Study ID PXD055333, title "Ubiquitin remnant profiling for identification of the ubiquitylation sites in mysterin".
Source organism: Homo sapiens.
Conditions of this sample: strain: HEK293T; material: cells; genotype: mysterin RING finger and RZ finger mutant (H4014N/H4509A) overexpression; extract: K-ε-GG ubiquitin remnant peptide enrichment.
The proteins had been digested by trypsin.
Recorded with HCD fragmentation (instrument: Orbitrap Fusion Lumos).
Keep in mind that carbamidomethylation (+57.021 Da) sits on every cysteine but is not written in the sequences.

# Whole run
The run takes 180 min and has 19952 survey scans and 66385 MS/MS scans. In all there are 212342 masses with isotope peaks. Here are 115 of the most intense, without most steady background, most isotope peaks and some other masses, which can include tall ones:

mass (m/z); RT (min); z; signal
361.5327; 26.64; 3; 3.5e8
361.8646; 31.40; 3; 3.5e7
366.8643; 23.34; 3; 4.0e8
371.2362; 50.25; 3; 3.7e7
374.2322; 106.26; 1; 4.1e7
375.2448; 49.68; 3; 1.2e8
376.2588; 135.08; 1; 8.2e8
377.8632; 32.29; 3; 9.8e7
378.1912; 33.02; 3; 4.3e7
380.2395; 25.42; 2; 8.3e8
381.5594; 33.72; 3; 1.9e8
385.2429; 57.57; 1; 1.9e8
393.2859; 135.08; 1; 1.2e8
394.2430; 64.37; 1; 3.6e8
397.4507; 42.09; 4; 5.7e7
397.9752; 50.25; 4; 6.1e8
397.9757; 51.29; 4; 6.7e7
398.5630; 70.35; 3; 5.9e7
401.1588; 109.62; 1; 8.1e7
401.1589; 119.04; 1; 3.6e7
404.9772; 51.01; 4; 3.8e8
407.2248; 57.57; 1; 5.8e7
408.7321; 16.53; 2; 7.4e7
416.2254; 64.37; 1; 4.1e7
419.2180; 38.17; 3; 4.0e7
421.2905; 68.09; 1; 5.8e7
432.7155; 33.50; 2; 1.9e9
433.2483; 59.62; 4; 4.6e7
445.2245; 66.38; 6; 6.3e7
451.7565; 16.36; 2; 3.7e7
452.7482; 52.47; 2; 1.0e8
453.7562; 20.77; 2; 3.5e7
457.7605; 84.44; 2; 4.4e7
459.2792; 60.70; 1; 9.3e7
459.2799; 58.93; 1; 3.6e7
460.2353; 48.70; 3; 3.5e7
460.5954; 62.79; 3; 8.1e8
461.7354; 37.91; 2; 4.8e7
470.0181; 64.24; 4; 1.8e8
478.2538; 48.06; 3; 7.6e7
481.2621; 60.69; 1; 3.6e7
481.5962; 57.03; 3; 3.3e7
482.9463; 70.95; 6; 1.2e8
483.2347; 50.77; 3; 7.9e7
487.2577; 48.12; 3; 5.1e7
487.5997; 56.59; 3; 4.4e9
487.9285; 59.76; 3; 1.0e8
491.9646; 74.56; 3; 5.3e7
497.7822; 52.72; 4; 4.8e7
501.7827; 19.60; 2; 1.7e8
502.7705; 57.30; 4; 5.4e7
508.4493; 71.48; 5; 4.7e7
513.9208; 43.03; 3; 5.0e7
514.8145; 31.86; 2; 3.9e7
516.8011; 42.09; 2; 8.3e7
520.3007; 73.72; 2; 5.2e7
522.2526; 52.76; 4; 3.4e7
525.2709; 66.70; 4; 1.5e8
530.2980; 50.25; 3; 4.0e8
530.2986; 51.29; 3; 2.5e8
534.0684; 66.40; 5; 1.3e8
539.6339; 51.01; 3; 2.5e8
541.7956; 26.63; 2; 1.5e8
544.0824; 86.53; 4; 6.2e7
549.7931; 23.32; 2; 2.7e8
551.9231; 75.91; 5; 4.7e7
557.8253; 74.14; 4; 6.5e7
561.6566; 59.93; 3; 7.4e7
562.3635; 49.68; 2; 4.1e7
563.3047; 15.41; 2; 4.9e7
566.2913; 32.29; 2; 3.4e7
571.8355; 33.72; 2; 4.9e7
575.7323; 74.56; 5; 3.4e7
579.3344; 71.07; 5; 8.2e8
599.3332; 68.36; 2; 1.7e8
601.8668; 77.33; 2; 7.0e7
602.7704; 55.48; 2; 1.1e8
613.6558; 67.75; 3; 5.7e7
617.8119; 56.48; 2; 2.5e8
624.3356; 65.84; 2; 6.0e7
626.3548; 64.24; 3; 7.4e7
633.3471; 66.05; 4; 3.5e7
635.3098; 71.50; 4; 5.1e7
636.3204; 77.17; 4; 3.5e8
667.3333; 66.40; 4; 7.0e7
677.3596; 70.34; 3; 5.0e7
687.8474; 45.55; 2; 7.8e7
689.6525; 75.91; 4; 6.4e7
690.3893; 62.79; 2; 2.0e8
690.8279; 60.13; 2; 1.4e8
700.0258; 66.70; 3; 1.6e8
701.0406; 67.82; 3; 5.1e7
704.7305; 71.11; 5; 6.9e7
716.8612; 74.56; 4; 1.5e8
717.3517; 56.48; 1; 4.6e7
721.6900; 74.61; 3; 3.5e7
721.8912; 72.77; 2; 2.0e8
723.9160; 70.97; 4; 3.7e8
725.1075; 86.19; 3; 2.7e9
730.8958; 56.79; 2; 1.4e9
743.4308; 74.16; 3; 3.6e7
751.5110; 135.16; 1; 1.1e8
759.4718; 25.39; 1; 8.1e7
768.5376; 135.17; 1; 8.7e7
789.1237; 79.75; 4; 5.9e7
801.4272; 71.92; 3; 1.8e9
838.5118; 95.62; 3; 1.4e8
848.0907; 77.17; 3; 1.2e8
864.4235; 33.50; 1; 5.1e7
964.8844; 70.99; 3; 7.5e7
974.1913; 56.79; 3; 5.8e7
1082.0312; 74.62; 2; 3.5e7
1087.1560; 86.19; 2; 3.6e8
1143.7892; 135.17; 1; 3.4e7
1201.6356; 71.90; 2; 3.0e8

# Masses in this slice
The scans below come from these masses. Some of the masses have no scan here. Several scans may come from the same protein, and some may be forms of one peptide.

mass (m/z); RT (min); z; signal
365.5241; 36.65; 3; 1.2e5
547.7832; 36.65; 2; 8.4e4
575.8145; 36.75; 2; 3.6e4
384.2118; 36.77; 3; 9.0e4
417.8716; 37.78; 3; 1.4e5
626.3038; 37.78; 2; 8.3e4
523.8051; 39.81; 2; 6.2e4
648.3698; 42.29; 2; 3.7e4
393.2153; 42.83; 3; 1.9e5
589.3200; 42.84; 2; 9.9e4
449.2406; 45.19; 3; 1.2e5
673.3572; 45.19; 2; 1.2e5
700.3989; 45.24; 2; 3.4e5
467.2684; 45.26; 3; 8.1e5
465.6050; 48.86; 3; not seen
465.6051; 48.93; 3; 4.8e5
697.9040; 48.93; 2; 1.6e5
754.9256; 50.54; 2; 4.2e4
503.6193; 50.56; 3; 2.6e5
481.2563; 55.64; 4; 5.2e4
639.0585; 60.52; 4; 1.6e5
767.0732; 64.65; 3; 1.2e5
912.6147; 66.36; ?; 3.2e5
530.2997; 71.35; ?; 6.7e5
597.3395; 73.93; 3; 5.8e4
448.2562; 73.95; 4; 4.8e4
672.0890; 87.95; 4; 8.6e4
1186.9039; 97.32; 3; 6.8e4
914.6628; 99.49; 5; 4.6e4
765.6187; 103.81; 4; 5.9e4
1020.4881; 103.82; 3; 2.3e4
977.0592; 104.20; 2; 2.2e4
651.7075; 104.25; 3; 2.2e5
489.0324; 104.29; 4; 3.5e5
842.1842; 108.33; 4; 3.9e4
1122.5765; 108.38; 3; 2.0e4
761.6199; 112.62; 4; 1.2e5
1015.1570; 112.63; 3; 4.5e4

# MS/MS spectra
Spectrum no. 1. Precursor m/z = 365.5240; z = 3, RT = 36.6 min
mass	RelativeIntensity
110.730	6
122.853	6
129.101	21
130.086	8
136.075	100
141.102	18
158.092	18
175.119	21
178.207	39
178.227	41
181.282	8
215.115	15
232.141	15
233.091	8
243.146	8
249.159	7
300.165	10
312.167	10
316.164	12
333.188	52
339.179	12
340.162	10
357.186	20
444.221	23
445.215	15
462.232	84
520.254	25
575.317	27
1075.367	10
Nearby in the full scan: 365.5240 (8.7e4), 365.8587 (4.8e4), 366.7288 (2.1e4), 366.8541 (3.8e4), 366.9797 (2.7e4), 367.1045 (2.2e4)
Sequence: K(+114.04)NYLETGR, secure, 99%
Source protein: Adenosine 3'-phospho 5'-phosphosulfate transporter 1 (SLC35B2, Q8TB61)
Assigned peaks: imm(Y) (136.075), y4 (462.232), y3 (333.188), y5 (575.317), b3 (520.254), y4-H2O (444.221), y1 (175.119), b2 (357.186), y1-NH3 (158.092), y2-NH3 (215.115), y2 (232.141), b2-H2O (339.179), y3-NH3 (316.164), b2-NH3 (340.162)

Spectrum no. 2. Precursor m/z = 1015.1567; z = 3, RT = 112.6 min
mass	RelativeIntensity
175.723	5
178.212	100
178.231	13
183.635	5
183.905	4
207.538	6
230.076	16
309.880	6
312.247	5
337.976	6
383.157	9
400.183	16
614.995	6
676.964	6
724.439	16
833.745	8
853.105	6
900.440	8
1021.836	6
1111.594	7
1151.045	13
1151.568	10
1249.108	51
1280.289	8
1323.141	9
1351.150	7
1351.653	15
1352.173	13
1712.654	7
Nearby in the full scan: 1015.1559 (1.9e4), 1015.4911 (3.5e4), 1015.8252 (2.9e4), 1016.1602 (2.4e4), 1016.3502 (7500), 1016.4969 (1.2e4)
Sequence: DNLGFPVSDWLFSMWHYSHPPLLER, probable, 90%
Source protein: CAAX prenyl protease 1 homolog (ZMPSTE24, O75844)
Assigned peaks: y20 2+ (1249.108), y6 (724.439), b4 (400.183), b2 (230.076), y22 2+ isotope (1351.653), y18 2+ (1151.045), b4-NH3 (383.157), y14 2+ (900.440), y22 2+ (1351.150), y9 (1111.594)

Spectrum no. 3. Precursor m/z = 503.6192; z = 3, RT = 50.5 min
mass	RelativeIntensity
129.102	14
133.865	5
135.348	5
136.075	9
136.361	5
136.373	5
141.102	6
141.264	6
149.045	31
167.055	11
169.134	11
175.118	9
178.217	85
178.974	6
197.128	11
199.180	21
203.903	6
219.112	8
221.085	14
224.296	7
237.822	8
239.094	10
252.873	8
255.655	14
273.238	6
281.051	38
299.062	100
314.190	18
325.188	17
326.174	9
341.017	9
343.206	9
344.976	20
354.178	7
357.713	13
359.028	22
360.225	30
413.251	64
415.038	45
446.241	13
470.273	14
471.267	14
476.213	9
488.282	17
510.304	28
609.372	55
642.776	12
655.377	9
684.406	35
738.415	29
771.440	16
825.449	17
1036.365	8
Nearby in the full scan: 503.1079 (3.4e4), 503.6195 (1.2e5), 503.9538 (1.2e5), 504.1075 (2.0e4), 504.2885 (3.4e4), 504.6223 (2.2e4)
Sequence: K(+114.04)AVPVESPVQK(+114.04)V, probable, 85%; alternatively something else, outside chance, 15%
Source protein: Adenosine 3'-phospho 5'-phosphosulfate transporter 1 (SLC35B2, Q8TB61)
Assigned peaks: b3 (413.251), b5 (609.372), y5 (684.406), y2 (360.225), b6 (738.415), b4 (510.304), y3 (488.282), b7 (825.449), PVQ internal (325.188), y6 (771.440), b4 2+ (255.655), y3-H2O (470.273), PVE internal (326.174)

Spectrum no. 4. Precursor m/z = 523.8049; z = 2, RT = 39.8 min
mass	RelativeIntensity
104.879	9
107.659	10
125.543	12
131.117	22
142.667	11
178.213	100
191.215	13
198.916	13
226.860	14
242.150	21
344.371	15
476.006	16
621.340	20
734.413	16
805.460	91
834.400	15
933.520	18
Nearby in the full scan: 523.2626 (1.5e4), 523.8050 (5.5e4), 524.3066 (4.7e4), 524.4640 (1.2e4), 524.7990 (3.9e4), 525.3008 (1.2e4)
Sequence: LQALK(+114.04)TMK, favoured, 70%; alternatively LQALKTMK(+114.04), outside chance, 30%
Source protein: CAAX prenyl protease 1 homolog (ZMPSTE24, O75844)
Assigned peaks, taking the likeliest candidate: y6 (805.460), b2 (242.150), y4 (621.340), y7 (933.520)

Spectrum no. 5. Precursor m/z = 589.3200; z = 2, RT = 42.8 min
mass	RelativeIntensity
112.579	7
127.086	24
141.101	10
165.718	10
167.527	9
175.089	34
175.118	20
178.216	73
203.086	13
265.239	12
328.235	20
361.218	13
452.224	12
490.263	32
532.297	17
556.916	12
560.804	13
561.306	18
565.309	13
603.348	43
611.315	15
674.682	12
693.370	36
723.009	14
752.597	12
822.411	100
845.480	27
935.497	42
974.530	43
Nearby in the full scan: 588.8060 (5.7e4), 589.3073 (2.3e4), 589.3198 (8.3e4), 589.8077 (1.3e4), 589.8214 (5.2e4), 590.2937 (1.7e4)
Sequence: K(+114.04)LEQLYNR, secure, 99%
Source protein: DCN1-like protein 1 (DCUN1D1, Q96GG9)
Assigned peaks: y6 (822.411), y7 (935.497), y5 (693.370), a2 (328.235), y1 (175.118), y4 (565.309), y3 (452.224)

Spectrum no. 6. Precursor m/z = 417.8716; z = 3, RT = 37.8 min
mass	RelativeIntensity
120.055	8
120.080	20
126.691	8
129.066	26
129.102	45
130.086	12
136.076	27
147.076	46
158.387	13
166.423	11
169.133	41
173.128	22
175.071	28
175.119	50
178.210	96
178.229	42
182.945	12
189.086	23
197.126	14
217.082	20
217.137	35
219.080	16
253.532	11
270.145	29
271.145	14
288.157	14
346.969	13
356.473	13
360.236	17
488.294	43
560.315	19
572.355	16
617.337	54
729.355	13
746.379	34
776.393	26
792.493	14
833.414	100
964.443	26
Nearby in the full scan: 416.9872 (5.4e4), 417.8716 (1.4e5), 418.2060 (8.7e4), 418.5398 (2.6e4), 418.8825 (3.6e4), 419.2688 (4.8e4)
Sequence: SSLMSEEAK(+114.04)R, secure, 99%
Source protein: Syntaxin-8 (STX8, Q9UNK0)
Assigned peaks: y6 (833.414), y4 (617.337), y1 (175.119), a2 (147.076), y3 (488.294), y5 (746.379), b3-H2O (270.145), b2 (175.071), y7 (964.443), SE-CO internal (189.086), SE internal (217.082), MS internal (219.080), b3 (288.157), y5-NH3 (729.355)

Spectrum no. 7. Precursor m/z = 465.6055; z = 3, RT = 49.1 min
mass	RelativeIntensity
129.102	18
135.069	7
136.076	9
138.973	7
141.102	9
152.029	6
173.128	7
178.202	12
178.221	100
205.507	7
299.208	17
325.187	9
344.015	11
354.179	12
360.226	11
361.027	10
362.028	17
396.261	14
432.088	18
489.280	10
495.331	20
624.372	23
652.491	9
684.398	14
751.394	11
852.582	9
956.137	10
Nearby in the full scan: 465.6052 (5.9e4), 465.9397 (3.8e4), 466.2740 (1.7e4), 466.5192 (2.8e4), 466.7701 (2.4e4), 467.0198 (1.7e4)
Against scan 3, this peptide measures about 114.04 Da lighter. The peaks in common include scan 3's y2 and y5. Shifted by that mass: that scan's b3 to 299.208, b4 to 396.261, b5 to 495.331, b6 to 624.372.
Sequence: KAVPVESPVQK(+114.04)V, secure, 99%
Source protein: Adenosine 3'-phospho 5'-phosphosulfate transporter 1 (SLC35B2, Q8TB61)
Assigned peaks: b6 (624.372), b5 (495.331), b3 (299.208), b4 (396.261), y5 (684.398), y2 (360.226), b3-H2O 2+ (141.102), PVQ internal (325.187)

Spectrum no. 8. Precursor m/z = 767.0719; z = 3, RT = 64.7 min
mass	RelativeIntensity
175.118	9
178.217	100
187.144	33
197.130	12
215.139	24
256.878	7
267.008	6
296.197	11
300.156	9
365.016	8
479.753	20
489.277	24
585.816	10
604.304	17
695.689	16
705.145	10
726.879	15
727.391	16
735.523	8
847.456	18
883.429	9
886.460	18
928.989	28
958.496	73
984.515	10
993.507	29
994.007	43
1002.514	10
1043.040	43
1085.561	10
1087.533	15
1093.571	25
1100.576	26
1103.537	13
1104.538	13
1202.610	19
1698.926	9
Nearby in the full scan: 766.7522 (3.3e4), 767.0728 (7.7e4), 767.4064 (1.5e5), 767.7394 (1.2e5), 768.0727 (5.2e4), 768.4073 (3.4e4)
Sequence: not identified

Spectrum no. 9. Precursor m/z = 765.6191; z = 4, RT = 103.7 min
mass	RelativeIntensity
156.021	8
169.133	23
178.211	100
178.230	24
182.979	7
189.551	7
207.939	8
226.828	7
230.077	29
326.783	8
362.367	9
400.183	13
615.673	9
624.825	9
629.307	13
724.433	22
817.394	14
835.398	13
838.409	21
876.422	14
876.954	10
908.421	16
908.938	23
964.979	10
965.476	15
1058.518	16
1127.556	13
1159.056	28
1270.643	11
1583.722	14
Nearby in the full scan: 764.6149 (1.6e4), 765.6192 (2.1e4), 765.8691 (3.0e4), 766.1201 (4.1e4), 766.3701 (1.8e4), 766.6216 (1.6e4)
Compared with scan 2, the neutral mass is about 16.00 Da heavier. Shared peaks include that scan's b2, b4 and y6. Moved by the same mass, divided by the ion's charge: that scan's y18 2+ to 1159.056.
Sequence: DNLGFPVSDWLFSM(+15.99)WHYSHPPLLER, probable, 90%
Source protein: CAAX prenyl protease 1 homolog (ZMPSTE24, O75844)
Assigned peaks: b2 (230.077), y18 2+ (1159.056), y6 (724.433), y20 3+ (838.409), y15 2+ isotope (965.476), b4 (400.183), y15 2+ (964.979), y10 2+ (624.825)

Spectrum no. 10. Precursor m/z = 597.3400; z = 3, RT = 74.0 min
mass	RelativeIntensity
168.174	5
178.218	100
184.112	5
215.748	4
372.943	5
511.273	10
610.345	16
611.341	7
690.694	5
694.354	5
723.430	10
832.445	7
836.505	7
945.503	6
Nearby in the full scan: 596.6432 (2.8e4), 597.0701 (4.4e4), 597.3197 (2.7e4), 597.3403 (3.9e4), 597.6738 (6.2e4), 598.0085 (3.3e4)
Sequence: NK(+114.04)GQDLLALIVAQHR, probable, 90%
Source protein: Chromodomain-helicase-DNA-binding protein 1-like (CHD1L, Q86WJ1)
Assigned peaks: y5 (610.345), y4 (511.273), y6 (723.430), y7 (836.505)

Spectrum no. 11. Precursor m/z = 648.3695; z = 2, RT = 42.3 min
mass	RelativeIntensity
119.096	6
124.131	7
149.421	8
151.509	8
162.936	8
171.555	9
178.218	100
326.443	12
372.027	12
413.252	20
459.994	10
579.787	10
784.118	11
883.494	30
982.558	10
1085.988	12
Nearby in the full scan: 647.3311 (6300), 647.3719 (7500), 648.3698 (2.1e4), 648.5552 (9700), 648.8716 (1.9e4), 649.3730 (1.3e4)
Sequence: K(+114.04)AVPVESPVQK, uncertain, 60%; alternatively something else, uncertain, 40%
Source protein: Adenosine 3'-phospho 5'-phosphosulfate transporter 1 (SLC35B2, Q8TB61), if the peptide is right
Assigned peaks: y8 (883.494), b3 (413.252), y9 (982.558)

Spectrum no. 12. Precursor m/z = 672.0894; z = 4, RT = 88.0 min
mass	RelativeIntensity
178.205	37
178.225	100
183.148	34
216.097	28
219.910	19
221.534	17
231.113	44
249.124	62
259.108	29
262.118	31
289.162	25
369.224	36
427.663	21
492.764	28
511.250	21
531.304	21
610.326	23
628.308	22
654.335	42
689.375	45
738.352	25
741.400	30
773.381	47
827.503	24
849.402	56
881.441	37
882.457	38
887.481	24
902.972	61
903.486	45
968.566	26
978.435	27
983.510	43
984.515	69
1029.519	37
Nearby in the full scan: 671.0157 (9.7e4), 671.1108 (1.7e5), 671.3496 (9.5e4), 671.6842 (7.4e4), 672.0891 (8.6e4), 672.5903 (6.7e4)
Sequence: EFEFSQLPLKVEFLECSAK(+114.04)GGR, probable, 90%
Source protein: Signal recognition particle receptor subunit beta (SRPRB, Q9Y5M8)
Assigned peaks: a2 (249.124), y15 2+ (902.972), y7 (849.402), y6 (689.375), b2-H2O (259.108), y8 (978.435), y3 (289.162), b10 2+ (610.326), y4 (531.304)

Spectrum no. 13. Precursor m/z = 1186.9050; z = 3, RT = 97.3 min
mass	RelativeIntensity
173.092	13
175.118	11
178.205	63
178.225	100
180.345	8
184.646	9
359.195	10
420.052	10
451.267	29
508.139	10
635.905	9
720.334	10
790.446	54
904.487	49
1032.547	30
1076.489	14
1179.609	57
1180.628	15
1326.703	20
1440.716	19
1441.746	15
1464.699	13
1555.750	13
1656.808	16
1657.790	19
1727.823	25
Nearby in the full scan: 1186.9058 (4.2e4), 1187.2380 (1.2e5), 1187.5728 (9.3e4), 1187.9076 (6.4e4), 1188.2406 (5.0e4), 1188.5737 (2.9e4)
Sequence: TAVSCLSQNDWK(+114.04)LDVATDNFFQNPELYIR, secure, 99%
Source protein: DCN1-like protein 1 (DCUN1D1, Q96GG9)
Assigned peaks: y9 (1179.609), y6 (790.446), y7 (904.487), y8 (1032.547), y3 (451.267), y14 (1727.823), y10 (1326.703), y11 (1440.716), y13 (1656.808), b10 (1076.489), b2 (173.092), y12 (1555.750), y1 (175.118), b4 (359.195)

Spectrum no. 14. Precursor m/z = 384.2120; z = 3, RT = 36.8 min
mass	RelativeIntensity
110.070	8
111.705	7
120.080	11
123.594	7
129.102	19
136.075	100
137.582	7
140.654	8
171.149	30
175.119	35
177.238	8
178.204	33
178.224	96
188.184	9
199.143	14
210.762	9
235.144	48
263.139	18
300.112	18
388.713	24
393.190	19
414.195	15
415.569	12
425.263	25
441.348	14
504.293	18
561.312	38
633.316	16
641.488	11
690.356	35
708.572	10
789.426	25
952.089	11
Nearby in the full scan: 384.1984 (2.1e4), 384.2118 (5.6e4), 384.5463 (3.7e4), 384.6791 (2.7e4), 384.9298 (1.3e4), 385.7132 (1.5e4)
Sequence: VYVVEGSK(+114.04)R, secure, 99%
Source protein: CAAX prenyl protease 1 homolog (ZMPSTE24, O75844)
Assigned peaks: imm(Y) (136.075), a2 (235.144), y4 (561.312), y1 (175.119), y5 (690.356), VV-CO internal (171.149), y6 (789.426), y3 (504.293), b2 (263.139), VV internal (199.143)

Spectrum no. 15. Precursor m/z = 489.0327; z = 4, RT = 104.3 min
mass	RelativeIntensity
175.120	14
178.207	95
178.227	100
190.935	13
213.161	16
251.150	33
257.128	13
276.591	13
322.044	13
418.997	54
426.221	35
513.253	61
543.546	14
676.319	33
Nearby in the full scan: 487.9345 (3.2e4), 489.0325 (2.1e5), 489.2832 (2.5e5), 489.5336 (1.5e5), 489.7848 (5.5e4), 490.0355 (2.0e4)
Sequence: LHLLDKLLAFLYSGGHR, probable, 90%
Source protein: Chromodomain-helicase-DNA-binding protein 1-like (CHD1L, Q86WJ1)
Assigned peaks: y5 (513.253), y4 (426.221), b2 (251.150), y6 (676.319), y1 (175.120), y5 2+ (257.128)

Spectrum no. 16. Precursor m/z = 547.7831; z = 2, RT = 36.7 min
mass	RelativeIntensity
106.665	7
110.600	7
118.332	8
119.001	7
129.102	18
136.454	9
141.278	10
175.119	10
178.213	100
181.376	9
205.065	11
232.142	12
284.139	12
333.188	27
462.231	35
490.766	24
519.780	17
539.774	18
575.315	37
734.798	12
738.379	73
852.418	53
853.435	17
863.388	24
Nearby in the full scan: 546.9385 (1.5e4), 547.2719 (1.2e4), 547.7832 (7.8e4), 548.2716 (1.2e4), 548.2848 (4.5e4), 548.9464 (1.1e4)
The same neutral mass as scan 1, at another charge and at about the same time. Shared peaks include that scan's y1, y2, y3, y4 and y5.
Sequence: K(+114.04)NYLETGR, secure, 99%
Source protein: Adenosine 3'-phospho 5'-phosphosulfate transporter 1 (SLC35B2, Q8TB61)
Assigned peaks: y6 (738.379), y7 (852.418), y5 (575.315), y4 (462.231), y3 (333.188), y2 (232.142), y1 (175.119)

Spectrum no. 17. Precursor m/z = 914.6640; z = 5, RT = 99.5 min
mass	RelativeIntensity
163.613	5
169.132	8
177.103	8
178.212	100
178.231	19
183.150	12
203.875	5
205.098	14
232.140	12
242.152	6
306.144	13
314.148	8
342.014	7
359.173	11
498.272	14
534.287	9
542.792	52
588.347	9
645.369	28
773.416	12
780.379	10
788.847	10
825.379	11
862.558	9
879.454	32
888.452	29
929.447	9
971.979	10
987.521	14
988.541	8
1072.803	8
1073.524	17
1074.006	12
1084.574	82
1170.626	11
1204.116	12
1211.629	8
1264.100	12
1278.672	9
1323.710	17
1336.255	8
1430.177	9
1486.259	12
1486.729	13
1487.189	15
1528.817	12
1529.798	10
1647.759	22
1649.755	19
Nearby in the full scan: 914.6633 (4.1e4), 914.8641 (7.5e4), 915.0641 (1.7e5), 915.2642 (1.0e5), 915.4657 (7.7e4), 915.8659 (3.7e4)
Sequence: unassigned

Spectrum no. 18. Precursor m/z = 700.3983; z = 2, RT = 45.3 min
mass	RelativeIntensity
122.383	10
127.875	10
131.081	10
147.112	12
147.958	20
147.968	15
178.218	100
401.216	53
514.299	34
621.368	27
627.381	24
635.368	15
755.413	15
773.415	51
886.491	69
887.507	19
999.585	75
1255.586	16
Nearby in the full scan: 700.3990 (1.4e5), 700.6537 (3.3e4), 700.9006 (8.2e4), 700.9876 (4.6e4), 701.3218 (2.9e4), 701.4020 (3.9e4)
Sequence: SAK(+114.04)LIQQQLEK, secure, 99%
Source protein: Signal recognition particle receptor subunit beta (SRPRB, Q9Y5M8)
Assigned peaks: y8 (999.585), y7 (886.491), b3 (401.216), y6 (773.415), b4 (514.299), y9 2+ (621.368), b5 (627.381), y6-H2O (755.413), y1 (147.112), a2 (131.081)

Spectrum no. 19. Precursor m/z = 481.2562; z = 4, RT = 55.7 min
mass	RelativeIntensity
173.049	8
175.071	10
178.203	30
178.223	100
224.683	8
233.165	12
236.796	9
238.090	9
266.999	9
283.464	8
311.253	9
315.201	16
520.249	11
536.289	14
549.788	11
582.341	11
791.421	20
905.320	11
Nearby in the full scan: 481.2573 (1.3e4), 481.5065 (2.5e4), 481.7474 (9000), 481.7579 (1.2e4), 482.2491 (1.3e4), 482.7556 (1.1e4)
Sequence: SSFLFK(+114.04)GDGSKPLEPAK, uncertain, 45%; alternatively SSFLFKGDGSK(+114.04)PLEPAK, outside chance, 15%; alternatively something else, uncertain, 40%
Source protein: E3 ubiquitin-protein ligase MYCBP2 (MYCBP2, O75592), if the peptide is right
Assigned peaks, taking the likeliest candidate: y3 (315.201), y11 2+ (549.788), b2 (175.071)

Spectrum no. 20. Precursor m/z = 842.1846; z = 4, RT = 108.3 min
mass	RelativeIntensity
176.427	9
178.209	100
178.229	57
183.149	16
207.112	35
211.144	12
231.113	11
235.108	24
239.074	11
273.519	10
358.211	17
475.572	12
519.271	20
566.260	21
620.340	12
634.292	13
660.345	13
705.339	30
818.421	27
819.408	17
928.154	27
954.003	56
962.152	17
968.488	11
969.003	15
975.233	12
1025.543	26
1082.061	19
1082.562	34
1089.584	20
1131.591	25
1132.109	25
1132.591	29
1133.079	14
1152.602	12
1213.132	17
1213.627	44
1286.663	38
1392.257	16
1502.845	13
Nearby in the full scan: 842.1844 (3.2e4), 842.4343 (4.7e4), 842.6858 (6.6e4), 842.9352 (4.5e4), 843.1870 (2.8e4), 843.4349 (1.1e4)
Sequence: AYFTTPIFYVNAAPHIGHLYSALLADALCR, probable, 90%
Source protein: Methionine--tRNA ligase, mitochondrial (MARS2, Q96GW9)
Assigned peaks: y17 2+ (954.003), y22 2+ isotope (1213.627), y23 2+ (1286.663), a2 (207.112), y20 2+ isotope (1082.562), y6 (705.339), y7 (818.421), y25 3+ (928.154), y21 2+ (1131.591), b2 (235.108), b5-H2O (566.260), y10 (1089.584), y4 (519.271), y20 2+ (1082.061), y22 2+ (1213.132), PIF internal (358.211), y5 (634.292)

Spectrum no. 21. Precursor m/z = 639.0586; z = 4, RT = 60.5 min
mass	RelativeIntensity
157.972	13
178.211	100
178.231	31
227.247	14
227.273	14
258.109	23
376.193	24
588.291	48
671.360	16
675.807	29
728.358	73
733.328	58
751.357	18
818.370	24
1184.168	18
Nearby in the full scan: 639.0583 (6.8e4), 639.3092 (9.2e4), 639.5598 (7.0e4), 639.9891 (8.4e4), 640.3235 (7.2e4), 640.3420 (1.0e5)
Sequence: AGEIK(+114.04)GFTGIDSDYEKPETPER, uncertain, 60%; alternatively something else, uncertain, 40%
Source protein: Bifunctional 3'-phosphoadenosine 5'-phosphosulfate synthase 2 (PAPSS2, O95340), if the peptide is right
Assigned peaks: y6 (728.358), y12 2+ (733.328), y11 2+ (675.807), y14 2+ (818.370), b3 (258.109)

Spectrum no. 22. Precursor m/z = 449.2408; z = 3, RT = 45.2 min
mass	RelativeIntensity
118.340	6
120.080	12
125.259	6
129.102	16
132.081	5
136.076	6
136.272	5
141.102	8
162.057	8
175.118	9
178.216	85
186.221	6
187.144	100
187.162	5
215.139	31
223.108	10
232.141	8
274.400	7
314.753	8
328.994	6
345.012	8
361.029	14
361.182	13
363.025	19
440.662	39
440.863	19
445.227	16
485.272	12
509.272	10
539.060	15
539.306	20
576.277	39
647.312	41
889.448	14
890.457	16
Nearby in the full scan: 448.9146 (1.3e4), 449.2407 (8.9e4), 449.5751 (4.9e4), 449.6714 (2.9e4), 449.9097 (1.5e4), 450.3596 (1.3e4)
Sequence: TLLEK(+114.04)ASQEGR, secure, 99%
Source protein: Chromodomain-helicase-DNA-binding protein 1-like (CHD1L, Q86WJ1)
Assigned peaks: a2 (187.144), y6 (647.312), y5 (576.277), b2 (215.139), y7 2+ (445.227), y7 (889.448), y3 (361.182), LEK(+114.04) internal (485.272), y1 (175.118), y2 (232.141)

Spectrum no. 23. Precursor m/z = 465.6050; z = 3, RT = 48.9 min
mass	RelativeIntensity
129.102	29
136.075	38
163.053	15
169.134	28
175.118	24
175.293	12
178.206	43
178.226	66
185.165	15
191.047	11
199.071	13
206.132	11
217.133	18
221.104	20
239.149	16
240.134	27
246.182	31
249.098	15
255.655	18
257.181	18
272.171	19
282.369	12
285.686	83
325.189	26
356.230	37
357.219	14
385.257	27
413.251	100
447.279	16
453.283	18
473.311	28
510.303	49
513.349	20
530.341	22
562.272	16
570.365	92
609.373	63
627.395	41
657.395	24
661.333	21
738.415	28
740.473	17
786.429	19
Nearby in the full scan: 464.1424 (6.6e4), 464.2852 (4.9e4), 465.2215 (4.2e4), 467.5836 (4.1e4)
Compared with scan 3, the neutral mass is about 114.04 Da lighter. Shared peaks include that scan's b3, b4, b4 2+, b5 and b6. Moved by the same mass: that scan's y2 to 246.182, y5 to 570.365, y6 to 657.395.
Sequence: K(+114.04)AVPVESPVQKV, secure, 99%
Source protein: Adenosine 3'-phospho 5'-phosphosulfate transporter 1 (SLC35B2, Q8TB61)
Assigned peaks: b3 (413.251), y5 (570.365), y5 2+ (285.686), b5 (609.373), b4 (510.303), y3-H2O (356.230), y2 (246.182), y4 (473.311), b6 (738.415), a3 (385.257), PVQ internal (325.189), y6 (657.395), y7 (786.429), PVQK internal (453.283), b4 2+ (255.655), y3-NH3 (357.219)

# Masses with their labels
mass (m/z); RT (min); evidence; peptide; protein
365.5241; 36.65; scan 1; K(+114.04)NYLETGR; SLC35B2
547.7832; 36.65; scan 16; K(+114.04)NYLETGR; SLC35B2
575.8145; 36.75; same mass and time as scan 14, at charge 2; VYVVEGSK(+114.04)R; ZMPSTE24
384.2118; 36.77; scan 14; VYVVEGSK(+114.04)R; ZMPSTE24
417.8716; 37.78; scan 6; SSLMSEEAK(+114.04)R; STX8
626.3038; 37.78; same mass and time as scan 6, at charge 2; SSLMSEEAK(+114.04)R; STX8
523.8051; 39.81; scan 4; LQALK(+114.04)TMK (site uncertain); ZMPSTE24
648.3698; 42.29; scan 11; K(+114.04)AVPVESPVQK (uncertain); SLC35B2, if the peptide is right
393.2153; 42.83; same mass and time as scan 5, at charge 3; K(+114.04)LEQLYNR; DCUN1D1
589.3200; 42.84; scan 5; K(+114.04)LEQLYNR; DCUN1D1
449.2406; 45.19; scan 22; TLLEK(+114.04)ASQEGR; CHD1L
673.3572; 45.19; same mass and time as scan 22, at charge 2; TLLEK(+114.04)ASQEGR; CHD1L
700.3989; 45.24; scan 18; SAK(+114.04)LIQQQLEK; SRPRB
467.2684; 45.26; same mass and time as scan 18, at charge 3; SAK(+114.04)LIQQQLEK; SRPRB
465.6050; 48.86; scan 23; K(+114.04)AVPVESPVQKV; SLC35B2
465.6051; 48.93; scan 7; KAVPVESPVQK(+114.04)V; SLC35B2
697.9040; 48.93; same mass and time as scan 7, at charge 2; KAVPVESPVQK(+114.04)V; SLC35B2
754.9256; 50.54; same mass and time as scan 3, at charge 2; K(+114.04)AVPVESPVQK(+114.04)V; SLC35B2
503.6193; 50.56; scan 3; K(+114.04)AVPVESPVQK(+114.04)V; SLC35B2
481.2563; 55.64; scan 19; SSFLFK(+114.04)GDGSKPLEPAK (only a guess); MYCBP2, if the peptide is right
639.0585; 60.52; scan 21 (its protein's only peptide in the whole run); AGEIK(+114.04)GFTGIDSDYEKPETPER (uncertain); PAPSS2, if the peptide is right (rests on one peptide)
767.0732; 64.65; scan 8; not assigned; -
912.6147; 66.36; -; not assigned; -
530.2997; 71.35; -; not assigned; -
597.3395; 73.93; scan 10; NK(+114.04)GQDLLALIVAQHR; CHD1L
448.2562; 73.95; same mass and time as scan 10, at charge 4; NK(+114.04)GQDLLALIVAQHR; CHD1L
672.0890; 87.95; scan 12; EFEFSQLPLKVEFLECSAK(+114.04)GGR; SRPRB
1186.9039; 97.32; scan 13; TAVSCLSQNDWK(+114.04)LDVATDNFFQNPELYIR; DCUN1D1
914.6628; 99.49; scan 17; not assigned; -
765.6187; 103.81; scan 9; DNLGFPVSDWLFSM(+15.99)WHYSHPPLLER; ZMPSTE24
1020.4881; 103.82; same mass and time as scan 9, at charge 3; DNLGFPVSDWLFSM(+15.99)WHYSHPPLLER; ZMPSTE24
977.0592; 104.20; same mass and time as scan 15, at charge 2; LHLLDKLLAFLYSGGHR; CHD1L
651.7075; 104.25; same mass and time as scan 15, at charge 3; LHLLDKLLAFLYSGGHR; CHD1L
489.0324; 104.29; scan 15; LHLLDKLLAFLYSGGHR; CHD1L
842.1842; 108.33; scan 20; AYFTTPIFYVNAAPHIGHLYSALLADALCR; MARS2
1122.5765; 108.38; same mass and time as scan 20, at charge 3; AYFTTPIFYVNAAPHIGHLYSALLADALCR; MARS2
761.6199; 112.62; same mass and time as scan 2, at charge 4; DNLGFPVSDWLFSMWHYSHPPLLER; ZMPSTE24
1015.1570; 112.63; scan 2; DNLGFPVSDWLFSMWHYSHPPLLER; ZMPSTE24

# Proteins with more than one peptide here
- Scans 1, 3, 7, 16 and 23: 2 peptides of Adenosine 3'-phospho 5'-phosphosulfate transporter 1 (SLC35B2, Q8TB61). These scans cover residues 63-70 and 421-432 of its 432 residues. Scan 11 may belong here too.
- Scans 2, 4, 9 and 14: 3 peptides of CAAX prenyl protease 1 homolog (ZMPSTE24, O75844). These scans cover residues 252-260 and 441-473 of its 475 residues.
- Scans 5 and 13: 2 peptides of DCN1-like protein 1 (DCUN1D1, Q96GG9). These scans cover residues 25-53 and 64-71 of its 259 residues.
- Scans 10, 15 and 22: 3 peptides of Chromodomain-helicase-DNA-binding protein 1-like (CHD1L, Q86WJ1). These scans cover residues 349-365, 601-611 and 792-806 of its 897 residues.
- Scans 12 and 18: 2 peptides of Signal recognition particle receptor subunit beta (SRPRB, Q9Y5M8). These scans cover residues 189-199 and 231-252 of its 271 residues.